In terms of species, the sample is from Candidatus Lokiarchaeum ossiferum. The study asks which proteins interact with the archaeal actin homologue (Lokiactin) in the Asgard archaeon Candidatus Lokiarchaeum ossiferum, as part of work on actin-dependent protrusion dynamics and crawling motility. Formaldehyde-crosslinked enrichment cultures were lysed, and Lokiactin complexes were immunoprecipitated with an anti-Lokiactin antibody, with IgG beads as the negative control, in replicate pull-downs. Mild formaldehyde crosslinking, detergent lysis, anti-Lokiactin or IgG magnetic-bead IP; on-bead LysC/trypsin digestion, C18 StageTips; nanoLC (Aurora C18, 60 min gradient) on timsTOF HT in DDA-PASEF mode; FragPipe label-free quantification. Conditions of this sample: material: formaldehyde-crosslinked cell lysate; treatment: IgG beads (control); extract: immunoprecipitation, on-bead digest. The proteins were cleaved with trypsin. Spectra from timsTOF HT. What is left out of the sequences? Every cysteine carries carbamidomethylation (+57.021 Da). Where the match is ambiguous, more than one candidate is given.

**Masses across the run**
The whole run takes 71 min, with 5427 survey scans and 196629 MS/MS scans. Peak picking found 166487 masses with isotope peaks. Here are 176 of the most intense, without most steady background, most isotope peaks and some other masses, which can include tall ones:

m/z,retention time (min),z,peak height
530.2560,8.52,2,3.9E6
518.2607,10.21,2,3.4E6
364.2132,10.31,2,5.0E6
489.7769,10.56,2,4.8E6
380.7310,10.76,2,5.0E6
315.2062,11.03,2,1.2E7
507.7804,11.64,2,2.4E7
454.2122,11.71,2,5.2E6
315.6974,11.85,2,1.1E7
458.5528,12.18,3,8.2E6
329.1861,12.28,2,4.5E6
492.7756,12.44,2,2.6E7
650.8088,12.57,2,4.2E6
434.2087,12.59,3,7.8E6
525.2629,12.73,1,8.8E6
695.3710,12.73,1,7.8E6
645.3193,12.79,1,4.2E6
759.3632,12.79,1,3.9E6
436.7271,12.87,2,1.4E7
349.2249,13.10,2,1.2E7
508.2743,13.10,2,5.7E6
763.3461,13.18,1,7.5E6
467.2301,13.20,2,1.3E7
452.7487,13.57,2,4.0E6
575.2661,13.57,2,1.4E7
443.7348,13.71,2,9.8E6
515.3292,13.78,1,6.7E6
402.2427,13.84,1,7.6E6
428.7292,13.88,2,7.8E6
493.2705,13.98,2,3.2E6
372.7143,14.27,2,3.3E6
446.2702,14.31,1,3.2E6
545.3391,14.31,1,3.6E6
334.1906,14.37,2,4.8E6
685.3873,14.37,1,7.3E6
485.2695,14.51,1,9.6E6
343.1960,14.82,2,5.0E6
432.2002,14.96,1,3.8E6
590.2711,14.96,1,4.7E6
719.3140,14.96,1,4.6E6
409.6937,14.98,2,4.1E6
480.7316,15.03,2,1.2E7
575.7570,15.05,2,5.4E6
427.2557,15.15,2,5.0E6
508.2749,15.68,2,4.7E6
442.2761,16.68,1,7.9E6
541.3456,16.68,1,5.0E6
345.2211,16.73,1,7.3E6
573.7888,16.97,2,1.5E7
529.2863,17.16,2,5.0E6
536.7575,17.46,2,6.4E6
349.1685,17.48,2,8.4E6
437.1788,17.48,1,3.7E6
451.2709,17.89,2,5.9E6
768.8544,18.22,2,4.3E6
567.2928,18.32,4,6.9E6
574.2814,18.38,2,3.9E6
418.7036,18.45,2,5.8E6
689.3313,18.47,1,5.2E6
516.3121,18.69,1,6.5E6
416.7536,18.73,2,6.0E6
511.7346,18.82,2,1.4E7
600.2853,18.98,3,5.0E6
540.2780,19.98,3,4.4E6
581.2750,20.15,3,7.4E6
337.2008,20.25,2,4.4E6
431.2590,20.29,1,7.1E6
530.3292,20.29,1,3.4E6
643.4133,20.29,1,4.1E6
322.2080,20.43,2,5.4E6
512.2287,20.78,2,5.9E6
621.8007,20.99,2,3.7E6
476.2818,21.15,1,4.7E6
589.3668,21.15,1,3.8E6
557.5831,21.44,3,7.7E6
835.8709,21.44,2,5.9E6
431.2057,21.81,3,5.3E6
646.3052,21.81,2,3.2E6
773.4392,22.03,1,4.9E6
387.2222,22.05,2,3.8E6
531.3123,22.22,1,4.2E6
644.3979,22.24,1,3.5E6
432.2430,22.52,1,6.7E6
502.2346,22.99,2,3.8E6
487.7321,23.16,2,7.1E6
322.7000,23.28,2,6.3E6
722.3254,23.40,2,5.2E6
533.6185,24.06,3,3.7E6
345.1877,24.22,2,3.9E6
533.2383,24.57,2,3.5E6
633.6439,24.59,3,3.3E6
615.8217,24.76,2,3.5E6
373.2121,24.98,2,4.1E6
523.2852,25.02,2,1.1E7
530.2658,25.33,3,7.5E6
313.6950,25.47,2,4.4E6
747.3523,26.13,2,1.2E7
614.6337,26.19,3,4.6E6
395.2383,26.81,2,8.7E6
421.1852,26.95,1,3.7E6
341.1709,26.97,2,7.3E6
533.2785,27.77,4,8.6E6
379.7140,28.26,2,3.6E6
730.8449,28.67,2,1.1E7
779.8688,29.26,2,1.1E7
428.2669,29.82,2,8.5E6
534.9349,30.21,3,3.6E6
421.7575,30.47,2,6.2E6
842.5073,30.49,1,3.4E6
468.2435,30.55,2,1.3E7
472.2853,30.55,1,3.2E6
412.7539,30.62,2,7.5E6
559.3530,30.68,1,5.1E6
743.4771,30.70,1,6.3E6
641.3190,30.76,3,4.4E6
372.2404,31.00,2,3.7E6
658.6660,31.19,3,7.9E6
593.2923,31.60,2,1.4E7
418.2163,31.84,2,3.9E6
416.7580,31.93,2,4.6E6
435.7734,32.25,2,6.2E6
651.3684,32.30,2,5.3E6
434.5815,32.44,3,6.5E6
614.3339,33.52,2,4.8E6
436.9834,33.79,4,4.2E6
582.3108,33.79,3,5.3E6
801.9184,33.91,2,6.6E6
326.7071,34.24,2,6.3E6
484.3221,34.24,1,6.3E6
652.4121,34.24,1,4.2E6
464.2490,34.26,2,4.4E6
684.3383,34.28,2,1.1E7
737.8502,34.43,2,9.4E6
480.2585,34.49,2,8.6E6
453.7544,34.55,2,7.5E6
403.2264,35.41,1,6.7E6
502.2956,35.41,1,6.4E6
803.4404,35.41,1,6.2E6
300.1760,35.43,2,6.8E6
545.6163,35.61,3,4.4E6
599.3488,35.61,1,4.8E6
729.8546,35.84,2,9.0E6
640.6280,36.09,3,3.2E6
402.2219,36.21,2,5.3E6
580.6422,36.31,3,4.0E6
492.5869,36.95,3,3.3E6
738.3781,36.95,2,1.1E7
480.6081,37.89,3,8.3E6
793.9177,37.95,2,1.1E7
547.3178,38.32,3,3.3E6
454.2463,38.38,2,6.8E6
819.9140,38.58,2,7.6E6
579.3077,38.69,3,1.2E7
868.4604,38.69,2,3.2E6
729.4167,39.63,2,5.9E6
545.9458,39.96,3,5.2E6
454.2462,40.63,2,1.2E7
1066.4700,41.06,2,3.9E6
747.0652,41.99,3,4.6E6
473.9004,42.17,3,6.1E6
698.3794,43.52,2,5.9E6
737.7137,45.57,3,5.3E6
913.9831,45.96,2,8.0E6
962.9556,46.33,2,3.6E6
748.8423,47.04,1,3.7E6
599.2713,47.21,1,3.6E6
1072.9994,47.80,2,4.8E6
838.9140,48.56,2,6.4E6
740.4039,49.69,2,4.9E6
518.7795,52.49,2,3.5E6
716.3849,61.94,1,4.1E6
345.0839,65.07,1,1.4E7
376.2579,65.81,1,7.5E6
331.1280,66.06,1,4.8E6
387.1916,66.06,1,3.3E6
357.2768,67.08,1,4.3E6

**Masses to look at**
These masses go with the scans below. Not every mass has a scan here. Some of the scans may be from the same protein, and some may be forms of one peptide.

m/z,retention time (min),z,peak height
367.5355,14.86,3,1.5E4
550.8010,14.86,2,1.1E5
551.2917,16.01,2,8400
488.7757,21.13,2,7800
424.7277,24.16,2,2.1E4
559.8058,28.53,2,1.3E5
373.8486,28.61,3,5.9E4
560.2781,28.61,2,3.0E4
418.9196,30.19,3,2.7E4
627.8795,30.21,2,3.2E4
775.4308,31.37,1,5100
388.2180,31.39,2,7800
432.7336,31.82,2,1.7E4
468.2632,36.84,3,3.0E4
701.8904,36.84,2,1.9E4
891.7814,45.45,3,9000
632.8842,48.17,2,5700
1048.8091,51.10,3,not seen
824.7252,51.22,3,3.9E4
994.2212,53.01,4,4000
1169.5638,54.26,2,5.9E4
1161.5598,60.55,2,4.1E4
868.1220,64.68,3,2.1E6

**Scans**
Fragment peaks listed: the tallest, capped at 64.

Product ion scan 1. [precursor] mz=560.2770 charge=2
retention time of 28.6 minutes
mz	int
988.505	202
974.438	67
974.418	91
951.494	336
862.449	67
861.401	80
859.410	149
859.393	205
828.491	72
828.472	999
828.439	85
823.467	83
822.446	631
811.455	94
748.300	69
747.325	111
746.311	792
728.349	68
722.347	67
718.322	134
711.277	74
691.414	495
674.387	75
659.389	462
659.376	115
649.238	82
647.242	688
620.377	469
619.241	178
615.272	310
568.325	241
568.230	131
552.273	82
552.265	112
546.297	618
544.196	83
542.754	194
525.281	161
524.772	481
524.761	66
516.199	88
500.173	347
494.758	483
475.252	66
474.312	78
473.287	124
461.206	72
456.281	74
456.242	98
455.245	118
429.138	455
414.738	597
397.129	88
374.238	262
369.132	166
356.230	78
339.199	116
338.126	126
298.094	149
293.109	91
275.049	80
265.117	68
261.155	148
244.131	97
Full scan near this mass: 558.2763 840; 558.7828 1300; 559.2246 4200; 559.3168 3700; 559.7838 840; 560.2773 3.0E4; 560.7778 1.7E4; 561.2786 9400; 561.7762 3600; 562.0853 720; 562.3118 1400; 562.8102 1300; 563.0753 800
Ions assigned: 261.155 is y2 +NK, 374.238 is y3 +L, 620.377 is y5 +FV, 691.414 is y6 +A, 828.472 is y7 +H, 414.738 is y7^2, 988.505 is y8 +C, 494.758 is y8^2, 429.138 is b3 +MCH, 500.173 is b4 +A, 647.242 is b5 +F, 746.311 is b6 +V, 859.393 is b7 +L, 244.131 is y2-NH3, 356.230 is y3-H2O, 456.281 is y4-NH3, 674.387 is y6-NH3, 298.094 is internal CH, 369.132 is internal CHA, 516.199 is internal CHAF
Best candidate: MCHAFVLNK - confident, 99%
From: GTPase (NEF87_004676, A0ABY6I0P9)

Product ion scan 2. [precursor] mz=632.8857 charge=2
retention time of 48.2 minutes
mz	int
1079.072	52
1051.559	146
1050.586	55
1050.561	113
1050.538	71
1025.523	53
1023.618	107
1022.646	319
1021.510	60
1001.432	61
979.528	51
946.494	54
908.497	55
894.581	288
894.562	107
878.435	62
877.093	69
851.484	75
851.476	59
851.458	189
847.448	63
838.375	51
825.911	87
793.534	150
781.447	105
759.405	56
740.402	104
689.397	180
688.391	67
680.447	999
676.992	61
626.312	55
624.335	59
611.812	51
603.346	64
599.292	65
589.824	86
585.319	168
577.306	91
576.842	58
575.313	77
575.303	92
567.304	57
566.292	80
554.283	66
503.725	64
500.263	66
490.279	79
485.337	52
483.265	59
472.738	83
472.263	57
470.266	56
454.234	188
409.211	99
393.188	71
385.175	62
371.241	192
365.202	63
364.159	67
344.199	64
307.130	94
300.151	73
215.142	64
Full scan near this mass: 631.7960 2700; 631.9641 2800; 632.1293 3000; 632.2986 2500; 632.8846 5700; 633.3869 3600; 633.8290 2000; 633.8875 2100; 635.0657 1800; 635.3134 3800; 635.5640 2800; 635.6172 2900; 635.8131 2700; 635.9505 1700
Ions assigned: 371.241 is y3 +PVR, 680.447 is y6 +PVI, 793.534 is y7 +L, 894.581 is y8 +T, 1022.646 is y10 +GA, 300.151 is b3 +IEG, 585.319 is b6 +ATL, 781.447 is b8 +PV, 454.234 is b5-H2O, 215.142 is a2
Best candidate: IEGATLPVIPVR - confident, 99%
From: DUF1667 domain-containing protein (NEF87_004177, A0ABY6HYE8)

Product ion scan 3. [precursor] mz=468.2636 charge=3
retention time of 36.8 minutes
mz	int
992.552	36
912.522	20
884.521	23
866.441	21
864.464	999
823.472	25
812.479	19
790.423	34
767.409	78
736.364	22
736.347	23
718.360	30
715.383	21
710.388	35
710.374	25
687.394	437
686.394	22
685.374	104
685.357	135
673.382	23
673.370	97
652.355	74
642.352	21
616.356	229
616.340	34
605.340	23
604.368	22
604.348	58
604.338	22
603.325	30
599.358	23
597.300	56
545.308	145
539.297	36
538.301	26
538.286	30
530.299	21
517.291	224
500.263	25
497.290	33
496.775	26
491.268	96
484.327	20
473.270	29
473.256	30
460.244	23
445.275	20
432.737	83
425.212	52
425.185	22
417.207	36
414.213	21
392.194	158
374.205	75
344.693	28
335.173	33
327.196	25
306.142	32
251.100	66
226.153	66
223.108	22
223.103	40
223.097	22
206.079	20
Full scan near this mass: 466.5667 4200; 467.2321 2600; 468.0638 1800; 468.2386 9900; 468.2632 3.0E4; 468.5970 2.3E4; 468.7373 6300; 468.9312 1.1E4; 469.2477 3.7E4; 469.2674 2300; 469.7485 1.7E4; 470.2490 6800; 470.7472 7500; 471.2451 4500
Ions assigned: 335.173 is y3 +GMK, 392.194 is y4 +G, 491.268 is y5 +V, 604.348 is y6 +L, 767.409 is y7 +Y, 864.464 is y8 +P, 432.737 is y8^2, 992.552 is y9 +K, 496.775 is y9^2, 545.308 is y10^2 +P, 652.355 is y12^2 +VD, 912.522 is b8, 497.290 is b9-H2O^2, 884.521 is a8, 226.153 is internal PK, 374.205 is internal PYL, 530.299 is internal PYLVG
Best candidate: VVDPKPYLVGGMK - confident, 99%
From: GTPase (NEF87_004676, A0ABY6I0P9)

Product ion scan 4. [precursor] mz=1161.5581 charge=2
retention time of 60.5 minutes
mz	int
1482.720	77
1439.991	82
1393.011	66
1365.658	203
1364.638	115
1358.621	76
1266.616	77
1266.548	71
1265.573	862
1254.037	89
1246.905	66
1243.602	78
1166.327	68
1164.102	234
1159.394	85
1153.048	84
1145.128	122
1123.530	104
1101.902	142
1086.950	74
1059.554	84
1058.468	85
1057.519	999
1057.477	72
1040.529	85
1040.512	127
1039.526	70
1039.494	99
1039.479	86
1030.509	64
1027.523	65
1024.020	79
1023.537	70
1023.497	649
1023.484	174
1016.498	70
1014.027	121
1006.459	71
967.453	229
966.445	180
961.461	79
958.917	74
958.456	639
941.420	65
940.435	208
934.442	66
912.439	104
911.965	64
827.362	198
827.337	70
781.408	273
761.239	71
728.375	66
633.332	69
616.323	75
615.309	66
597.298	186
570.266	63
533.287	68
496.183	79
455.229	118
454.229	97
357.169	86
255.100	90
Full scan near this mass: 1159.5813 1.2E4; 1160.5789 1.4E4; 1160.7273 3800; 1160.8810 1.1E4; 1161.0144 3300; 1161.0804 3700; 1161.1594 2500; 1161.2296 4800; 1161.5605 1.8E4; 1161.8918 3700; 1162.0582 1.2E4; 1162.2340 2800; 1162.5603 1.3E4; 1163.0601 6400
Ions assigned: 966.445 is y8, 1265.573 is y11 +PAM, 1364.638 is y12 +V, 1023.497 is y18^2, 615.309 is b5, 958.456 is b8 +DDI, 1057.519 is b9 +V, 597.298 is b5-H2O, 827.362 is b7-H2O, 940.435 is b8-H2O, 941.420 is b8-NH3, 1039.494 is b9-H2O, 454.229 is internal PQLD
Best candidate: EFPQLDDIVPAMGYNDEQIK - probable, 90%
From: GTPase (NEF87_004676, A0ABY6I0P9)

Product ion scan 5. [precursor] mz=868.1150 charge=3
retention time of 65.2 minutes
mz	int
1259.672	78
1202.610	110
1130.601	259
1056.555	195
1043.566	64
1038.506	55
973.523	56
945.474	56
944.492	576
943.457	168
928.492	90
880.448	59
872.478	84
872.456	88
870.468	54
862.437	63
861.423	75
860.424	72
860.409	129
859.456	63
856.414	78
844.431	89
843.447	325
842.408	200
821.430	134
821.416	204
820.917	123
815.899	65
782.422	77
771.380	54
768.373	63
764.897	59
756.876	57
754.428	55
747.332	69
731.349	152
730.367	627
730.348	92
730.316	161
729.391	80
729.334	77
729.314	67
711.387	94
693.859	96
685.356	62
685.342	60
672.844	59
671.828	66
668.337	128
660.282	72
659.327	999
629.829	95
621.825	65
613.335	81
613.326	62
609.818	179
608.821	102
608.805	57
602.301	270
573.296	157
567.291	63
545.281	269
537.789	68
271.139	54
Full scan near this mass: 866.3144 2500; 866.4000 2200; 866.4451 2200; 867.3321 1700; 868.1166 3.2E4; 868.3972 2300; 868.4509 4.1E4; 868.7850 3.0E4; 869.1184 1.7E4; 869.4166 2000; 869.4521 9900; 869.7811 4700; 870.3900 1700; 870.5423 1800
Ions assigned: no assignments
Best candidate: unknown

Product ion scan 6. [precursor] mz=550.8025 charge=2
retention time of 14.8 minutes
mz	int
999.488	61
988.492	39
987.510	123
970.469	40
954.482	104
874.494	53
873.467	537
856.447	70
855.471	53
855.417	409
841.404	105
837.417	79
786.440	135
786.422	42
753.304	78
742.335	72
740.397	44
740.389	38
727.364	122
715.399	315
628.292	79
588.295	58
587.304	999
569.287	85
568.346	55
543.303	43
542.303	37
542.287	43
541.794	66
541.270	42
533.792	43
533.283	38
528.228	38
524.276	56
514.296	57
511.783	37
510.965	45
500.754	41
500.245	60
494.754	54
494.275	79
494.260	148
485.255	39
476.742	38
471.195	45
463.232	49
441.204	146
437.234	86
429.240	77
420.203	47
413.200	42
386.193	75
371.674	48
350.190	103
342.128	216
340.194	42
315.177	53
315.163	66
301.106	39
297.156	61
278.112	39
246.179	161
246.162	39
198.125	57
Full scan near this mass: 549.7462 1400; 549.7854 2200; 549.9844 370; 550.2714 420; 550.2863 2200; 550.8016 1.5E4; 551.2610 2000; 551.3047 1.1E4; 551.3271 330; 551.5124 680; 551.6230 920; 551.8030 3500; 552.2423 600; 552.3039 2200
Ions assigned: 246.179 is y2 +VK, 587.304 is y5 +PED, 715.399 is y6 +K, 786.440 is y7 +A, 873.467 is y8 +S, 437.234 is y8^2, 987.510 is y9 +N, 494.260 is y9^2, 315.163 is b3 +LNS, 514.296 is b5 +AK, 740.397 is b7 +PE, 855.417 is b8 +D, 954.482 is b9 +V, 569.287 is y5-H2O, 855.471 is y8-H2O, 856.447 is y8-NH3, 970.469 is y9-NH3, 485.255 is y9-H2O^2, 297.156 is b3-H2O, 837.417 is b8-H2O, 541.794 is parent-H2O^2, 542.287 is parent-NH3^2, 342.128 is internal PED
Best candidate: LNSAKPEDVK - confident, 99%
From: GTPase (NEF87_004676, A0ABY6I0P9)

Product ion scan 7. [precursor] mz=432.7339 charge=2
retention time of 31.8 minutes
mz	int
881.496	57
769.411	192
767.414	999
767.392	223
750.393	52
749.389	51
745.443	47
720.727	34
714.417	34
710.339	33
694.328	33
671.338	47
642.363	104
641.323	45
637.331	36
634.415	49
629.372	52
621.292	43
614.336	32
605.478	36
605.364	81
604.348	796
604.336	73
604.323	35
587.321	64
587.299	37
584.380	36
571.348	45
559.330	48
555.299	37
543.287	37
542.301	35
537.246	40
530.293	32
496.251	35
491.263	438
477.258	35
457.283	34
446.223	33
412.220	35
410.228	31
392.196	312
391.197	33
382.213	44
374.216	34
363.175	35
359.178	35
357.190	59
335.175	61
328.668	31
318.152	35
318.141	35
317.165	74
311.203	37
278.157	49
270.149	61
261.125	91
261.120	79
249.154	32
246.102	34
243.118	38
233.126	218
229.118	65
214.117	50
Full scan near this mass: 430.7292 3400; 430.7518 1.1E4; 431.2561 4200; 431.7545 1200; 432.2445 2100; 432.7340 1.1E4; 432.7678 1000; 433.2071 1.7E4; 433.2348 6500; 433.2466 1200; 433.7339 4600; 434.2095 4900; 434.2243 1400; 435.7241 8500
Compared with scan 3, this peptide measures about 538.32 Da lighter. Shared peaks include scan 3's y3, y4, y5, y6 and y7.
Ions assigned: 278.157 is y2 +MK, 335.175 is y3 +G, 392.196 is y4 +G, 491.263 is y5 +V, 604.348 is y6 +L, 767.414 is y7 +Y, 261.125 is b2 +PY, 530.293 is b5 +LVG, 587.321 is b6 +G, 317.165 is y3-H2O, 318.152 is y3-NH3, 750.393 is y7-NH3, 233.126 is a2, 214.117 is internal VGG
Best candidate: PYLVGGMK - confident, 99%
From: GTPase (NEF87_004676, A0ABY6I0P9)

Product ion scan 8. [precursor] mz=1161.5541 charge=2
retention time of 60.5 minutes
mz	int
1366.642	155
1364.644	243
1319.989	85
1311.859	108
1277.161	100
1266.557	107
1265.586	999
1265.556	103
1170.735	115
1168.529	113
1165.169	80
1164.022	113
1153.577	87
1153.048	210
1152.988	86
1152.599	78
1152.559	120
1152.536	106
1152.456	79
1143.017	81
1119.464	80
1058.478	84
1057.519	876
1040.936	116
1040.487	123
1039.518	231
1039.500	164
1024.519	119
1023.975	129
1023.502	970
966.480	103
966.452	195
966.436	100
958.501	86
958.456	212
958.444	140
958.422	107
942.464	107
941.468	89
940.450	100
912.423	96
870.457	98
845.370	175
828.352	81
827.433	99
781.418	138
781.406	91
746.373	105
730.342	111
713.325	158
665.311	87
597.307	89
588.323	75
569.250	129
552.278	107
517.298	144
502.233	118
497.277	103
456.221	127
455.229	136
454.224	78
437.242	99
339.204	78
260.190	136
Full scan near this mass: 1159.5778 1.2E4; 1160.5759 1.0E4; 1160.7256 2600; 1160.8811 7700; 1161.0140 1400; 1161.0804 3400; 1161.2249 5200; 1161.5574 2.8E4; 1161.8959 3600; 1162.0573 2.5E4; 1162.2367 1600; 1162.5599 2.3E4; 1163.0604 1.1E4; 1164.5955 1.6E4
Same precursor as scan 4 and at about the same time. Shared peaks include scan 4's b8, b9, y8, y11, y12 and y18^2.
Ions assigned: 517.298 is y4, 746.373 is y6 +ND, 966.452 is y8 +GY, 1168.529 is y10 +AM, 1265.586 is y11 +P, 1364.644 is y12 +V, 1023.502 is y18^2, 502.233 is b4, 730.342 is b6 +LD, 845.370 is b7 +D, 958.456 is b8 +I, 1057.519 is b9 +V, 597.307 is b5-H2O, 713.325 is b6-NH3, 828.352 is b7-NH3, 940.450 is b8-H2O, 1039.518 is b9-H2O, 1040.487 is b9-NH3, 1152.536 is parent-H2O^2, 1153.048 is parent-NH3^2, 339.204 is internal PQL
Best candidate: EFPQLDDIVPAMGYNDEQIK - confident, 99%
From: GTPase (NEF87_004676, A0ABY6I0P9)

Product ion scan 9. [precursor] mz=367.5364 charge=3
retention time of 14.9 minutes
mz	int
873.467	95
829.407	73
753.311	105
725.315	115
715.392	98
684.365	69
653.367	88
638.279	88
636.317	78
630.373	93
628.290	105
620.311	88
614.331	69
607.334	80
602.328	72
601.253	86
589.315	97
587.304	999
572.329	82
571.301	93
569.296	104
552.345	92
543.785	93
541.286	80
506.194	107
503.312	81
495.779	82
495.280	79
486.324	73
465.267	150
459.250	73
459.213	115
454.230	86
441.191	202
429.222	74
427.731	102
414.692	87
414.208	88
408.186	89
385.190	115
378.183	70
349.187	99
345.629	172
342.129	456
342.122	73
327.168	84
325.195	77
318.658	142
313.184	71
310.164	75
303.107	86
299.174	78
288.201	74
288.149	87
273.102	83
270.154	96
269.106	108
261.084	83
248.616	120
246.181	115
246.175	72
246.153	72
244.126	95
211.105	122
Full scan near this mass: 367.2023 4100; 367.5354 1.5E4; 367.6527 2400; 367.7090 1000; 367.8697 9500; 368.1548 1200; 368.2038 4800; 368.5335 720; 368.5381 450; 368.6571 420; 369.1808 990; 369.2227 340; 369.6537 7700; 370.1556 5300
The same neutral mass as scan 6, in a different charge state and at about the same time. The peaks in common include scan 6's y2, y5, y6 and y8.
Ions assigned: 246.181 is y2 +VK, 587.304 is y5 +PED, 715.392 is y6 +K, 873.467 is y8 +SA, 569.296 is y5-H2O, 211.105 is b2-NH3, 342.129 is internal PED
Best candidate: LNSAKPEDVK - probable, 90%
From: GTPase (NEF87_004676, A0ABY6I0P9)

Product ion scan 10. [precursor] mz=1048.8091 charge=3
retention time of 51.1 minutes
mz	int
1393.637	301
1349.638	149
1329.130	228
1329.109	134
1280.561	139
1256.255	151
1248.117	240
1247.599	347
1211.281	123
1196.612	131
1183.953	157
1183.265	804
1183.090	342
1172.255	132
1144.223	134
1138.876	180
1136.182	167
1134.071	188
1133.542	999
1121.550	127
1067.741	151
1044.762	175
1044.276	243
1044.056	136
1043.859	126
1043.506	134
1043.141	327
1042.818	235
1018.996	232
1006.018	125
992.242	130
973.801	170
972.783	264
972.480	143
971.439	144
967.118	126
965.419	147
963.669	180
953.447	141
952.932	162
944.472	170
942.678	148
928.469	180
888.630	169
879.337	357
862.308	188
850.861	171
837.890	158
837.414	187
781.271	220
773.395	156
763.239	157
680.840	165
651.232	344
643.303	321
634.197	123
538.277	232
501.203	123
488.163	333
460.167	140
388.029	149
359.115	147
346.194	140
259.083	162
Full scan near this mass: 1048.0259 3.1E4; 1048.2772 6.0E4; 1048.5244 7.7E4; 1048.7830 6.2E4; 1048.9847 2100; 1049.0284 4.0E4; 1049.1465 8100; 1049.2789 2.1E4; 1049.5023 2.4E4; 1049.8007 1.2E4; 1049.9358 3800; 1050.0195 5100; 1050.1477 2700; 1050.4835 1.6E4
Ions assigned: 538.277 is y9^2, 837.414 is y15^2, 944.472 is y17^2 +TI, 1133.542 is y20^2 +CAF, 1183.090 is y21^2 +V, 1247.599 is y22^2 +E, 1329.130 is y23^2 +Y, 1393.637 is y24^2 +E, 359.115 is b3 +DNE, 488.163 is b4 +E, 651.232 is b5 +Y, 879.337 is b7 +EV, 634.197 is b5-NH3, 763.239 is b6-NH3, 862.308 is b7-NH3, 460.167 is a4, 1042.818 is parent-H2O^3, 1043.141 is parent-NH3^3
Best candidate: DNEEYEVCAFTIAGEQNVGTLEEQDRK - probable, 90%
From: GTPase (NEF87_004676, A0ABY6I0P9)

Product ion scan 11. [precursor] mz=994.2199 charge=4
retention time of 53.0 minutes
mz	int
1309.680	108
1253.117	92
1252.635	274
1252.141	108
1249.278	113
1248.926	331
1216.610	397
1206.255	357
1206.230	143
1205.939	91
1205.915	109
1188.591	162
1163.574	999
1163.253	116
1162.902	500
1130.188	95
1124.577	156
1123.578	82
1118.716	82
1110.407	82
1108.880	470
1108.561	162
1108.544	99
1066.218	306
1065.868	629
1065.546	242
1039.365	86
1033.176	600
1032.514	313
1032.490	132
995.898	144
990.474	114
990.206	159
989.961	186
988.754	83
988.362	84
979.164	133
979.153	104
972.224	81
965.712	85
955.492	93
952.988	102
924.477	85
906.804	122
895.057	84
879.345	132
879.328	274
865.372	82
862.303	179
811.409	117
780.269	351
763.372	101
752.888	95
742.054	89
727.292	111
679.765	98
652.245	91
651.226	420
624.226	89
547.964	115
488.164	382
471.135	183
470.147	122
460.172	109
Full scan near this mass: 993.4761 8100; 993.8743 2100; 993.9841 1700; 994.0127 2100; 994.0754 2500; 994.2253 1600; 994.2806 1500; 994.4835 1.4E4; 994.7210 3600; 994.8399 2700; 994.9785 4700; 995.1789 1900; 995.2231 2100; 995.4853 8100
Relative to scan 10, this peptide measures about 829.45 Da heavier. The peaks in common include scan 10's b4, b5 and b7. Moved by the same mass, divided by the ion's charge: scan 10's y9^2 to 952.988 (y17^2 here), y15^2 to 1252.141 (y23^2 here).
Ions assigned: 752.888 is y13^2, 924.477 is y16^2 +TLE, 952.988 is y17^2 +G, 1123.578 is y20^2 +QNV, 1216.610 is y22^2 +GE, 811.409 is y22^3, 1252.141 is y23^2 +A, 955.492 is y26^3 +FTI, 979.164 is y27^3 +A, 1032.514 is y28^3 +C, 1065.546 is y29^3 +V, 1108.544 is y30^3 +E, 1162.902 is y31^3 +Y, 1205.915 is y32^3 +E, 1248.926 is y33^3 +E, 488.164 is b4, 651.226 is b5 +Y, 780.269 is b6 +E, 879.345 is b7 +V, 1039.365 is b8 +C, 1110.407 is b9 +A, 470.147 is b4-H2O, 471.135 is b4-NH3, 862.303 is b7-NH3, 989.961 is parent-NH3^4, 990.206 is parent-NH3^4 M+1, 1206.255 is y32^3 M+1, 1252.635 is y23^2 M+1
Best candidate: DNEEYEVCAFTIAGEQNVGTLEEQDRKYPAELAGK - probable, 90%
From: GTPase (NEF87_004676, A0ABY6I0P9)

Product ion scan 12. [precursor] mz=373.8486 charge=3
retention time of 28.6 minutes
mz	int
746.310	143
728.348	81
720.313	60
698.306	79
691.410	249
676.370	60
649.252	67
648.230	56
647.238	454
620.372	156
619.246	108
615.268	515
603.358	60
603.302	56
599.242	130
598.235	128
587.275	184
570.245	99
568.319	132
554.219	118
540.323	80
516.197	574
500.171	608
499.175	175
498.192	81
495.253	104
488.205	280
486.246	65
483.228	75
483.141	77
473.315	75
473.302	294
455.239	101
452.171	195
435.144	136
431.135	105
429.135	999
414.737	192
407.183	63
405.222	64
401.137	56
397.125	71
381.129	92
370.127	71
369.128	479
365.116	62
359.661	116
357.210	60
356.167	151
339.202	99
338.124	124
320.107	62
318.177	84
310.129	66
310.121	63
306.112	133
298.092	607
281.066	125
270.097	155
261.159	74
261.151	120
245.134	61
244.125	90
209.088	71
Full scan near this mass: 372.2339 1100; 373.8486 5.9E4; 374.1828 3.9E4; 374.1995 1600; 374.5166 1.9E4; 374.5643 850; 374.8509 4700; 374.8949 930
Same neutral mass as scan 1, at another charge and at about the same time. Shared peaks include scan 1's b3, b4, b5, b6, y2, y5, y6 and y7^2.
Ions assigned: 261.151 is y2 +NK, 473.302 is y4 +VL, 620.372 is y5 +F, 691.410 is y6 +A, 414.737 is y7^2 +H, 429.135 is b3 +MCH, 500.171 is b4 +A, 647.238 is b5 +F, 746.310 is b6 +V, 244.125 is y2-NH3, 357.210 is y3-NH3, 401.137 is a3, 619.246 is a5, 318.177 is internal AFV, 356.167 is internal HAF, 455.239 is internal HAFV, 516.197 is internal CHAF
Best candidate: MCHAFVLNK - confident, 99%
From: GTPase (NEF87_004676, A0ABY6I0P9)

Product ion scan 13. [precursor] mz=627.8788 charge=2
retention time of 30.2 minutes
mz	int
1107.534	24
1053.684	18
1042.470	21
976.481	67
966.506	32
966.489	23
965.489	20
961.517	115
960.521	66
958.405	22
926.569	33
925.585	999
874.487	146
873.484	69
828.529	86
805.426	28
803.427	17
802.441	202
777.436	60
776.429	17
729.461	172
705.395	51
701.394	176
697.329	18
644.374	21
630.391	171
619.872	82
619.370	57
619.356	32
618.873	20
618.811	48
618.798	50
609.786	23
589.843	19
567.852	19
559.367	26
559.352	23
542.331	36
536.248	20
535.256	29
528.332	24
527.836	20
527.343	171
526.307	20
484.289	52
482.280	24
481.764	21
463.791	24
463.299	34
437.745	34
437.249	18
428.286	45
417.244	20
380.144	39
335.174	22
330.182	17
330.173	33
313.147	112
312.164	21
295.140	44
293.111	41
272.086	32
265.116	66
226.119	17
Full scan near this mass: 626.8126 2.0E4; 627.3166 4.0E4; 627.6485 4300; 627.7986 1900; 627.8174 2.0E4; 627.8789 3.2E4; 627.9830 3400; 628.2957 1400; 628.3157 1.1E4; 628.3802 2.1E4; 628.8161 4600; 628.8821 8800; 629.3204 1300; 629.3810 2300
Ions assigned: 559.352 is y5, 630.391 is y6 +A, 729.461 is y7 +V, 828.529 is y8 +V, 925.585 is y9 +P, 463.299 is y9^2, 1053.684 is y10 +K, 527.343 is y10^2, 330.173 is b3 +SNK, 526.307 is b5 +PV, 542.331 is y5-NH3, 312.164 is b3-H2O, 313.147 is b3-NH3, 482.280 is b10-H2O^2, 618.873 is parent-H2O^2, 619.370 is parent-NH3^2, 619.872 is parent-NH3^2 M+1
Best candidate: SNKPVVAITAVR - confident, 99%
From: GTPase (NEF87_004676, A0ABY6I0P9)

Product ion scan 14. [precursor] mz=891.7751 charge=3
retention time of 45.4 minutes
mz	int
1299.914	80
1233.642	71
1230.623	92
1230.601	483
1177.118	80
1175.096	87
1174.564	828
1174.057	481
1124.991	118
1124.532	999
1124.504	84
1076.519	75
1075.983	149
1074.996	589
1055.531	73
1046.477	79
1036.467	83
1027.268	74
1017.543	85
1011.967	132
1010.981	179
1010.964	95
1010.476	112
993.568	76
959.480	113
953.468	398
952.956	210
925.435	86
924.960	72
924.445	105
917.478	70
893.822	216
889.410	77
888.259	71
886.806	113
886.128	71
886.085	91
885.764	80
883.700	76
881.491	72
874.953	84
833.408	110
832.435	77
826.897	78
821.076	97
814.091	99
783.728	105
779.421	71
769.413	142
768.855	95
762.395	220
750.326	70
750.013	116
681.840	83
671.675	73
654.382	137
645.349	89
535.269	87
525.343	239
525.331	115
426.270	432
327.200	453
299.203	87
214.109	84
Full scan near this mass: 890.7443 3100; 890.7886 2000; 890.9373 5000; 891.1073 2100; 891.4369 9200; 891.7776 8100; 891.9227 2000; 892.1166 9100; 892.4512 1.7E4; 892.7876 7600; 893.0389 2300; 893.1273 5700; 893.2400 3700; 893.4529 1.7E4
Ions assigned: 762.395 is y8, 768.855 is y15^2, 924.445 is y18^2 +PTL, 952.956 is y19^2 +G, 1010.476 is y20^2 +D, 1074.996 is y21^2 +E, 1124.532 is y22^2 +V, 1174.057 is y23^2 +V, 1230.601 is y24^2 +L, 327.200 is b3 +NVL, 426.270 is b4 +V, 525.343 is b5 +V, 654.382 is b6 +E, 769.413 is b7 +D, 874.953 is b17^2, 1011.967 is b20-NH3^2, 299.203 is a3, 885.764 is parent-H2O^3, 886.085 is parent-NH3^3, 1010.981 is y20^2 M+1, 1174.564 is y23^2 M+1
Best candidate: NVLVVEDGPTLTHGNMAYGAGM(ox)IAAR - probable, 85%
From: GTPase (NEF87_004676, A0ABY6I0P9)

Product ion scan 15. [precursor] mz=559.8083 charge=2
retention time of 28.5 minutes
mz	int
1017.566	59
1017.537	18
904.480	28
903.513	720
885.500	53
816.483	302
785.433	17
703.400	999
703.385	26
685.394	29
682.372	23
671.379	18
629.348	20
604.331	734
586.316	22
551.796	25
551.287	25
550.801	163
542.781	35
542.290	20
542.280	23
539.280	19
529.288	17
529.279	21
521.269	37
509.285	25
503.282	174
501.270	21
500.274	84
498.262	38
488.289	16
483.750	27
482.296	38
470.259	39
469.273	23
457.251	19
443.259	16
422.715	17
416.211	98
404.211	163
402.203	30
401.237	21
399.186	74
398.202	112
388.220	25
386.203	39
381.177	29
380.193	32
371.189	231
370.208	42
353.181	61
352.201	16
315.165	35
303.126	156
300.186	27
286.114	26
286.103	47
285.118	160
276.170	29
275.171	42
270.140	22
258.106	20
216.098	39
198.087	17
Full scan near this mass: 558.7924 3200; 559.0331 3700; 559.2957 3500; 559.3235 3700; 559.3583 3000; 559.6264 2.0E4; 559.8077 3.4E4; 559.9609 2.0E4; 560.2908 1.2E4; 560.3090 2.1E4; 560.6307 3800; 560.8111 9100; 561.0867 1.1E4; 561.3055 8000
Ions assigned: 275.171 is y3 +AGK, 404.211 is y4 +E, 503.282 is y5 +V, 604.331 is y6 +T, 703.400 is y7 +V, 352.201 is y7^2, 816.483 is y8 +L, 903.513 is y9 +S, 1017.566 is y10 +N, 509.285 is y10^2, 216.098 is b2 +TN, 303.126 is b3 +S, 416.211 is b4 +L, 386.203 is y4-H2O, 586.316 is y6-H2O, 685.394 is y7-H2O, 885.500 is y9-H2O, 443.259 is y9-H2O^2, 500.274 is y10-H2O^2, 198.087 is b2-H2O, 285.118 is b3-H2O, 286.103 is b3-NH3, 398.202 is b4-H2O, 399.186 is b4-NH3, 498.262 is b5-NH3, 388.220 is a4, 550.801 is parent-H2O^2, 551.287 is parent-NH3^2, 258.106 is internal EAG, 315.165 is internal NSL, 401.237 is internal SLVT
Best candidate: TNSLVTVEAGK - confident, 99%
From: GTPase (NEF87_004676, A0ABY6I0P9)

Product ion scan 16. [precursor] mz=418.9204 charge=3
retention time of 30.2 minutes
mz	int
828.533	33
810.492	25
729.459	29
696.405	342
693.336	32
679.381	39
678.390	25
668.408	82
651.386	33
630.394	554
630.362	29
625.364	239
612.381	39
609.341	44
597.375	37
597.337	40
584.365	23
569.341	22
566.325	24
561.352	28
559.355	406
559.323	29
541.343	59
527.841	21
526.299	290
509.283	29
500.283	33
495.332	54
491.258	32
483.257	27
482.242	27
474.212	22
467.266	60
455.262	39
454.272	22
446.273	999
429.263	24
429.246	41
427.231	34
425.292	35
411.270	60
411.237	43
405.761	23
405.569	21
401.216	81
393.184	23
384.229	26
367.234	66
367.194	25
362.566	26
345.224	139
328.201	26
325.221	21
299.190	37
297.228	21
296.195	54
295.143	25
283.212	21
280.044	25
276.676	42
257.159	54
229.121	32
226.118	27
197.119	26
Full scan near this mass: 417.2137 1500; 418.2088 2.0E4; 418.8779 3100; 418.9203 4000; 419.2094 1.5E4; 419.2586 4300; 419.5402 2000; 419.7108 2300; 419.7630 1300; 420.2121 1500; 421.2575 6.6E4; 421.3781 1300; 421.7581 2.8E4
The same neutral mass as scan 13, in a different charge state and at about the same time. Shared peaks include scan 13's b5, y5, y6, y7 and y8.
Ions assigned: 345.224 is y3 +AVR, 446.273 is y4 +T, 559.355 is y5 +I, 630.394 is y6 +A, 729.459 is y7 +V, 828.533 is y8 +V, 584.365 is y11^2 +NKP, 427.231 is b4, 526.299 is b5 +V, 625.364 is b6 +V, 696.405 is b7 +A, 257.159 is y2-NH3, 328.201 is y3-NH3, 429.246 is y4-NH3, 541.343 is y5-H2O, 612.381 is y6-H2O, 405.761 is y8-H2O^2, 678.390 is b7-H2O, 679.381 is b7-NH3, 597.375 is a6, 668.408 is a7, 296.195 is internal PVV, 325.221 is internal KPV, 367.234 is internal PVVA
Best candidate: SNKPVVAITAVR - confident, 99%
From: GTPase (NEF87_004676, A0ABY6I0P9)

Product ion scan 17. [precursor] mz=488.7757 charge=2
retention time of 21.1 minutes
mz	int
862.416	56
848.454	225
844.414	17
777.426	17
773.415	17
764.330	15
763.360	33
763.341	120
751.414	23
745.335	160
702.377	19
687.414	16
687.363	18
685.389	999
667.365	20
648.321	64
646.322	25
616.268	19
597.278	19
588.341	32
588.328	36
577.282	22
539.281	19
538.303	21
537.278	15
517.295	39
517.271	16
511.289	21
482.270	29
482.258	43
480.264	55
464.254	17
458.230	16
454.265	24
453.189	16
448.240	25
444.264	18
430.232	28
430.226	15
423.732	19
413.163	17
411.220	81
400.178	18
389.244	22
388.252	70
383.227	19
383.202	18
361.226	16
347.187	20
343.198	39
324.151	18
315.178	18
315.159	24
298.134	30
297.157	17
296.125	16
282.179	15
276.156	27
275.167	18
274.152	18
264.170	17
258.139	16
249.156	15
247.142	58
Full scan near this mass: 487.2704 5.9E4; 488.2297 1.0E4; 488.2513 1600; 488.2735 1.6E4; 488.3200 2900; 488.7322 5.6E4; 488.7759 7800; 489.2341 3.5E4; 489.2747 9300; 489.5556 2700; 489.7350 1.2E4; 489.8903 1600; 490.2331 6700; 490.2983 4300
Ions assigned: 275.167 is y3 +AGK, 388.252 is y4 +L, 517.295 is y5 +E, 588.341 is y6 +A, 685.389 is y7 +P, 343.198 is y7^2, 848.454 is y8 +Y, 702.377 is b6, 773.415 is b7 +A, 258.139 is y3-NH3, 667.365 is y7-H2O, 274.152 is b2-H2O, 264.170 is a2, 361.226 is a3, 480.264 is parent-NH3^2, 411.220 is internal PAEL, 482.258 is internal PAELA, 539.281 is internal PAELAG
Best candidate: KYPAELAGK - confident, 99%
From: GTPase (NEF87_004676, A0ABY6I0P9)

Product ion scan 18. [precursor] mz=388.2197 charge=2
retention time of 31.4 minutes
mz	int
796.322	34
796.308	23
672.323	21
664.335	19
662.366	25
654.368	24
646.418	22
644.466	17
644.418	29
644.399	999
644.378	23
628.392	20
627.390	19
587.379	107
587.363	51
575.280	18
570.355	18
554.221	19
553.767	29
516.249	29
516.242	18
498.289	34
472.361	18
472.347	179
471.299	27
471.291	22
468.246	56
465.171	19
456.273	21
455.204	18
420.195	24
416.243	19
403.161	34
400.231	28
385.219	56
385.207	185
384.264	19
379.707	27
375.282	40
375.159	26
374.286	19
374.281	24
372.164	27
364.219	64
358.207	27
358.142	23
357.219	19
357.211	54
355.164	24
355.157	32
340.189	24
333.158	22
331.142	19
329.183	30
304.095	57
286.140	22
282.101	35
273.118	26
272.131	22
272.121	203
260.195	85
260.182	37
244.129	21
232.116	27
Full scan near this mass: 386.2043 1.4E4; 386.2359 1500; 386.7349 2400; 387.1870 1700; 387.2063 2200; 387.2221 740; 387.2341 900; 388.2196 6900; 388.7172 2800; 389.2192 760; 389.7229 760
Ions assigned: 260.195 is y2 +IK, 472.347 is y4 +VL, 587.379 is y5 +D, 644.399 is y6 +G, 304.095 is b3 +MGD, 403.161 is b4 +V, 516.249 is b5 +L, 570.355 is y5-NH3, 379.707 is parent-NH3^2, 272.121 is internal GDV, 385.207 is internal GDVL
Best candidate: MGDVLIK - probable, 95%
From: DUF1667 domain-containing protein (NEF87_004177, A0ABY6HYE8)

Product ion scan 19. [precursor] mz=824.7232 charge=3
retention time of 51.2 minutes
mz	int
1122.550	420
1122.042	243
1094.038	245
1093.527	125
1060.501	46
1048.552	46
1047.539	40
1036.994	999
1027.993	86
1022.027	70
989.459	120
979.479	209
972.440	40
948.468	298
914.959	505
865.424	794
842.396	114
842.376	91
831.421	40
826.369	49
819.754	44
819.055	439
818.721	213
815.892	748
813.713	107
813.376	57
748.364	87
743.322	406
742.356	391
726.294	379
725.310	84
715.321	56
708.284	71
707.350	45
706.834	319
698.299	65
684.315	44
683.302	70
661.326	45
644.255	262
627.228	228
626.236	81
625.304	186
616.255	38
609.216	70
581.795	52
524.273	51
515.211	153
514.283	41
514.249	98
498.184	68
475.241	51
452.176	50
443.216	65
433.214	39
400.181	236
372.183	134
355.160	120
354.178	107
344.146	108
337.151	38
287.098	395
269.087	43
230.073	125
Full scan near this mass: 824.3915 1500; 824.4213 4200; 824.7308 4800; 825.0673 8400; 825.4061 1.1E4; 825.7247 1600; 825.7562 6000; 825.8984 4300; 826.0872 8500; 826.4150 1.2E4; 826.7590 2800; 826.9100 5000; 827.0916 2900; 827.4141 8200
Ions assigned: 514.283 is y4, 948.468 is y8, 1047.539 is y9 +V, 524.273 is y9^2, 581.795 is y10^2 +D, 625.304 is y11^2 +S, 706.834 is y12^2 +Y, 742.356 is y13^2 +A, 815.892 is y14^2 +F, 865.424 is y15^2 +V, 914.959 is y16^2 +V, 979.479 is y17^2 +E, 1036.994 is y18^2 +D, 1093.527 is y19^2 +I, 1122.042 is y20^2 +G, 748.364 is y20^3, 230.073 is b2 +DN, 287.098 is b3 +G, 400.181 is b4 +I, 515.211 is b5 +D, 644.255 is b6 +E, 743.322 is b7 +V, 842.396 is b8 +V, 989.459 is b9 +F, 1060.501 is b10 +A, 1027.993 is y18-H2O^2, 269.087 is b3-H2O, 498.184 is b5-NH3, 626.236 is b6-H2O, 627.228 is b6-NH3, 725.310 is b7-H2O, 726.294 is b7-NH3, 972.440 is b9-NH3, 616.255 is a6, 818.721 is parent-H2O^3, 819.055 is parent-NH3^3, 344.146 is internal DEV, 443.216 is internal DEVV, 1048.552 is y9 M+1, 1094.038 is y19^2 M+1, 1122.550 is y20^2 M+1
Best candidate: DNGIDEVVFAYSDVPHAEVMHK - confident, 99%
From: GTPase (NEF87_004676, A0ABY6I0P9)

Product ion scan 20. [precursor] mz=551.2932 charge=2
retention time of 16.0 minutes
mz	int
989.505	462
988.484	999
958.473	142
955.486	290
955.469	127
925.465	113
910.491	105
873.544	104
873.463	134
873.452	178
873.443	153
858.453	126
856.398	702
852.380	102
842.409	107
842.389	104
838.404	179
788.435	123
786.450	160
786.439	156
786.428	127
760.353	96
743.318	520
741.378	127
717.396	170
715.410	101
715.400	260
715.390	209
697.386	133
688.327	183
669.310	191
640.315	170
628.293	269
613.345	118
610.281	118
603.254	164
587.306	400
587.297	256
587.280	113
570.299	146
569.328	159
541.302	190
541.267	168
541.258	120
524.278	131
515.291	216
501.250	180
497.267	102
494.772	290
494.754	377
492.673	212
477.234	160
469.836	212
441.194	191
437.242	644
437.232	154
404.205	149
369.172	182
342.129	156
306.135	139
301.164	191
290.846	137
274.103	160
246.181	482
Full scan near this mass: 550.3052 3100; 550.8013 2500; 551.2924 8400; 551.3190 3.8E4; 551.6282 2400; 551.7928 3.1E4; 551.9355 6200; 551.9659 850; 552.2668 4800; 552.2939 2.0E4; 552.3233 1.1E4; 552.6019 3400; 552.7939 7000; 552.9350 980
Against scan 6, this peptide measures about 0.98 Da heavier. Recurring here: scan 6's y2, y5, y6, y7, y8 and y8^2. Shifted by that mass: scan 6's b5 to 515.291, b7 to 741.378, b8 to 856.398, b9 to 955.469, y9 to 988.484.
Ions assigned: 246.181 is y2 +VK, 587.306 is y5 +PED, 715.400 is y6 +K, 786.439 is y7 +A, 873.463 is y8 +S, 437.242 is y8^2, 988.484 is y9 +N(deam), 494.754 is y9^2, 515.291 is b5, 741.378 is b7 +PE, 856.398 is b8 +D, 955.469 is b9 +V, 697.386 is y6-H2O, 369.172 is b4-H2O, 497.267 is b5-H2O, 838.404 is b8-H2O, 274.103 is internal N(deam)SA, 342.129 is internal PED
Best candidate: LN(deam)SAKPEDVK - confident, 99%
From: GTPase (NEF87_004676, A0ABY6I0P9)

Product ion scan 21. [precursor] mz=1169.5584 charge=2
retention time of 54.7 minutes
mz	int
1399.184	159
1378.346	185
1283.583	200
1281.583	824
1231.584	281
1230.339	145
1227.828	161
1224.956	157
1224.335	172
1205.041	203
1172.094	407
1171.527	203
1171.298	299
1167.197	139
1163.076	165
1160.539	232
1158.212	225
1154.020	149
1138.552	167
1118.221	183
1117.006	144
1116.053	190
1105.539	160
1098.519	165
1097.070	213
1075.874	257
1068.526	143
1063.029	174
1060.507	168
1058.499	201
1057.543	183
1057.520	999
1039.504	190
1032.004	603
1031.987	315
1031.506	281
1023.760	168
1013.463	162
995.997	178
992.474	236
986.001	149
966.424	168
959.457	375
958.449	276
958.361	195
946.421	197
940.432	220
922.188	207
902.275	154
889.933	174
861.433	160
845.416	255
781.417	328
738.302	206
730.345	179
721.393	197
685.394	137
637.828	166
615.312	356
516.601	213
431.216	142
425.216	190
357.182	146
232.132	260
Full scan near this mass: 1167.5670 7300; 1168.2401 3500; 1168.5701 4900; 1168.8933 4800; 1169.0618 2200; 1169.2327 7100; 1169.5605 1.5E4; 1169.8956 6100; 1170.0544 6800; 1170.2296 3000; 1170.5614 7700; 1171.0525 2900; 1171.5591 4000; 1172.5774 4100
Compared with scan 4, the neutral mass is about 16.00 Da heavier. Recurring here: that scan's b5, b8 and b9. Moved by the same mass, divided by the ion's charge: that scan's y11 to 1281.583, y18^2 to 1031.506.
Ions assigned: 1281.583 is y11, 1031.506 is y18^2, 615.312 is b5, 730.345 is b6 +D, 958.449 is b8 +DI, 1057.520 is b9 +V, 940.432 is b8-H2O, 1039.504 is b9-H2O, 1160.539 is parent-H2O^2, 1032.004 is y18^2 M+1
Best candidate: EFPQLDDIVPAM(ox)GYNDEQIK - probable, 90%
From: GTPase (NEF87_004676, A0ABY6I0P9)

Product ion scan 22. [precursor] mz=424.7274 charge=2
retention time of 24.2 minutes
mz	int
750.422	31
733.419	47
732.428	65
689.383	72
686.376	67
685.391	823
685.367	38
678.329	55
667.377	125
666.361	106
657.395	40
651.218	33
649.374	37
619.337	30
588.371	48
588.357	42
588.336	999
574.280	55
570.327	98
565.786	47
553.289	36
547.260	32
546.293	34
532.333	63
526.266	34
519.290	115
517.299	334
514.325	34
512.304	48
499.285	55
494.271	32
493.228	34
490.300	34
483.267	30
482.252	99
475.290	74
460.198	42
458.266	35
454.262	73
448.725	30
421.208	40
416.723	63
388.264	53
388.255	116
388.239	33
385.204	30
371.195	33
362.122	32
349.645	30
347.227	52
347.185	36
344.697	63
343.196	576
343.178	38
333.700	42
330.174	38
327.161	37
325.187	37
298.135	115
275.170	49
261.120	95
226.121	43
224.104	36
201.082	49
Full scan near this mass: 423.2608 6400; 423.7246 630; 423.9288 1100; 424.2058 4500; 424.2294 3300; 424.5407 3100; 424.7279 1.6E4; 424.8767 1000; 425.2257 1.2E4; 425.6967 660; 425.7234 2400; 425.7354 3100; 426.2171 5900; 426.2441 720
Relative to scan 17, this peptide measures about 128.10 Da lighter. Shared peaks include scan 17's y3, y4, y5, y6, y7 and y7^2. Shifted by that mass: scan 17's b6 to 574.280 (b5 here).
Ions assigned: 275.170 is y3 +AGK, 388.255 is y4 +L, 517.299 is y5 +E, 588.336 is y6 +A, 685.391 is y7 +P, 343.196 is y7^2, 261.120 is b2 +YP, 574.280 is b5 +AEL, 499.285 is y5-H2O, 570.327 is y6-H2O, 667.377 is y7-H2O, 546.293 is a5, 371.195 is internal ELAG
Best candidate: YPAELAGK - confident, 99%
From: GTPase (NEF87_004676, A0ABY6I0P9)

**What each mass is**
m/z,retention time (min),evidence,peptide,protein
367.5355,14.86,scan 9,LNSAKPEDVK,GTPase (A0ABY6I0P9)
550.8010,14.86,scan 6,LNSAKPEDVK,GTPase (A0ABY6I0P9)
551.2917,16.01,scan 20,LN(deam)SAKPEDVK,GTPase (A0ABY6I0P9)
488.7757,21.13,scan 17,KYPAELAGK,GTPase (A0ABY6I0P9)
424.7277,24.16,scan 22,YPAELAGK,GTPase (A0ABY6I0P9)
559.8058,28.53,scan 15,TNSLVTVEAGK,GTPase (A0ABY6I0P9)
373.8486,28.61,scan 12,MCHAFVLNK,GTPase (A0ABY6I0P9)
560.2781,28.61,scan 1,MCHAFVLNK,GTPase (A0ABY6I0P9)
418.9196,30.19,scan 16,SNKPVVAITAVR,GTPase (A0ABY6I0P9)
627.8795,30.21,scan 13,SNKPVVAITAVR,GTPase (A0ABY6I0P9)
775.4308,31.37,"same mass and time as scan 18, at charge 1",MGDVLIK,DUF1667 domain-containing protein (A0ABY6HYE8)
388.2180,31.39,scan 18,MGDVLIK,DUF1667 domain-containing protein (A0ABY6HYE8)
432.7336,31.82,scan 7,PYLVGGMK,GTPase (A0ABY6I0P9)
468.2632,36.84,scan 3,VVDPKPYLVGGMK,GTPase (A0ABY6I0P9)
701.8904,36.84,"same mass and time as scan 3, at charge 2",VVDPKPYLVGGMK,GTPase (A0ABY6I0P9)
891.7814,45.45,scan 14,NVLVVEDGPTLTHGNMAYGAGM(ox)IAAR,GTPase (A0ABY6I0P9)
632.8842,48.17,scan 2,IEGATLPVIPVR,DUF1667 domain-containing protein (A0ABY6HYE8)
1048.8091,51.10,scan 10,DNEEYEVCAFTIAGEQNVGTLEEQDRK,GTPase (A0ABY6I0P9)
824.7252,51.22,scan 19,DNGIDEVVFAYSDVPHAEVMHK,GTPase (A0ABY6I0P9)
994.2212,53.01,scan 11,DNEEYEVCAFTIAGEQNVGTLEEQDRKYPAELAGK,GTPase (A0ABY6I0P9)
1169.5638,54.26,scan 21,EFPQLDDIVPAM(ox)GYNDEQIK,GTPase (A0ABY6I0P9)
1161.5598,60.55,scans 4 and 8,EFPQLDDIVPAMGYNDEQIK,GTPase (A0ABY6I0P9)
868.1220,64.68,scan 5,no label,-

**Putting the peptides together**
- Scans 1, 3, 4, 6, 7, 8, 9, 10, 11, 12, 13, 14, 15, 16, 17, 19, 20, 21 and 22: 13 peptides of GTPase (NEF87_004676, A0ABY6I0P9). These scans cover residues 26-60, 80-101, 124-135, 268-286, 304-314, 322-347, 353-365 and 370-389 of its 450 residues.
- Scans 2 and 18: 2 peptides of DUF1667 domain-containing protein (NEF87_004177, A0ABY6HYE8). These scans cover residues 62-73 and 101-107 of its 186 residues.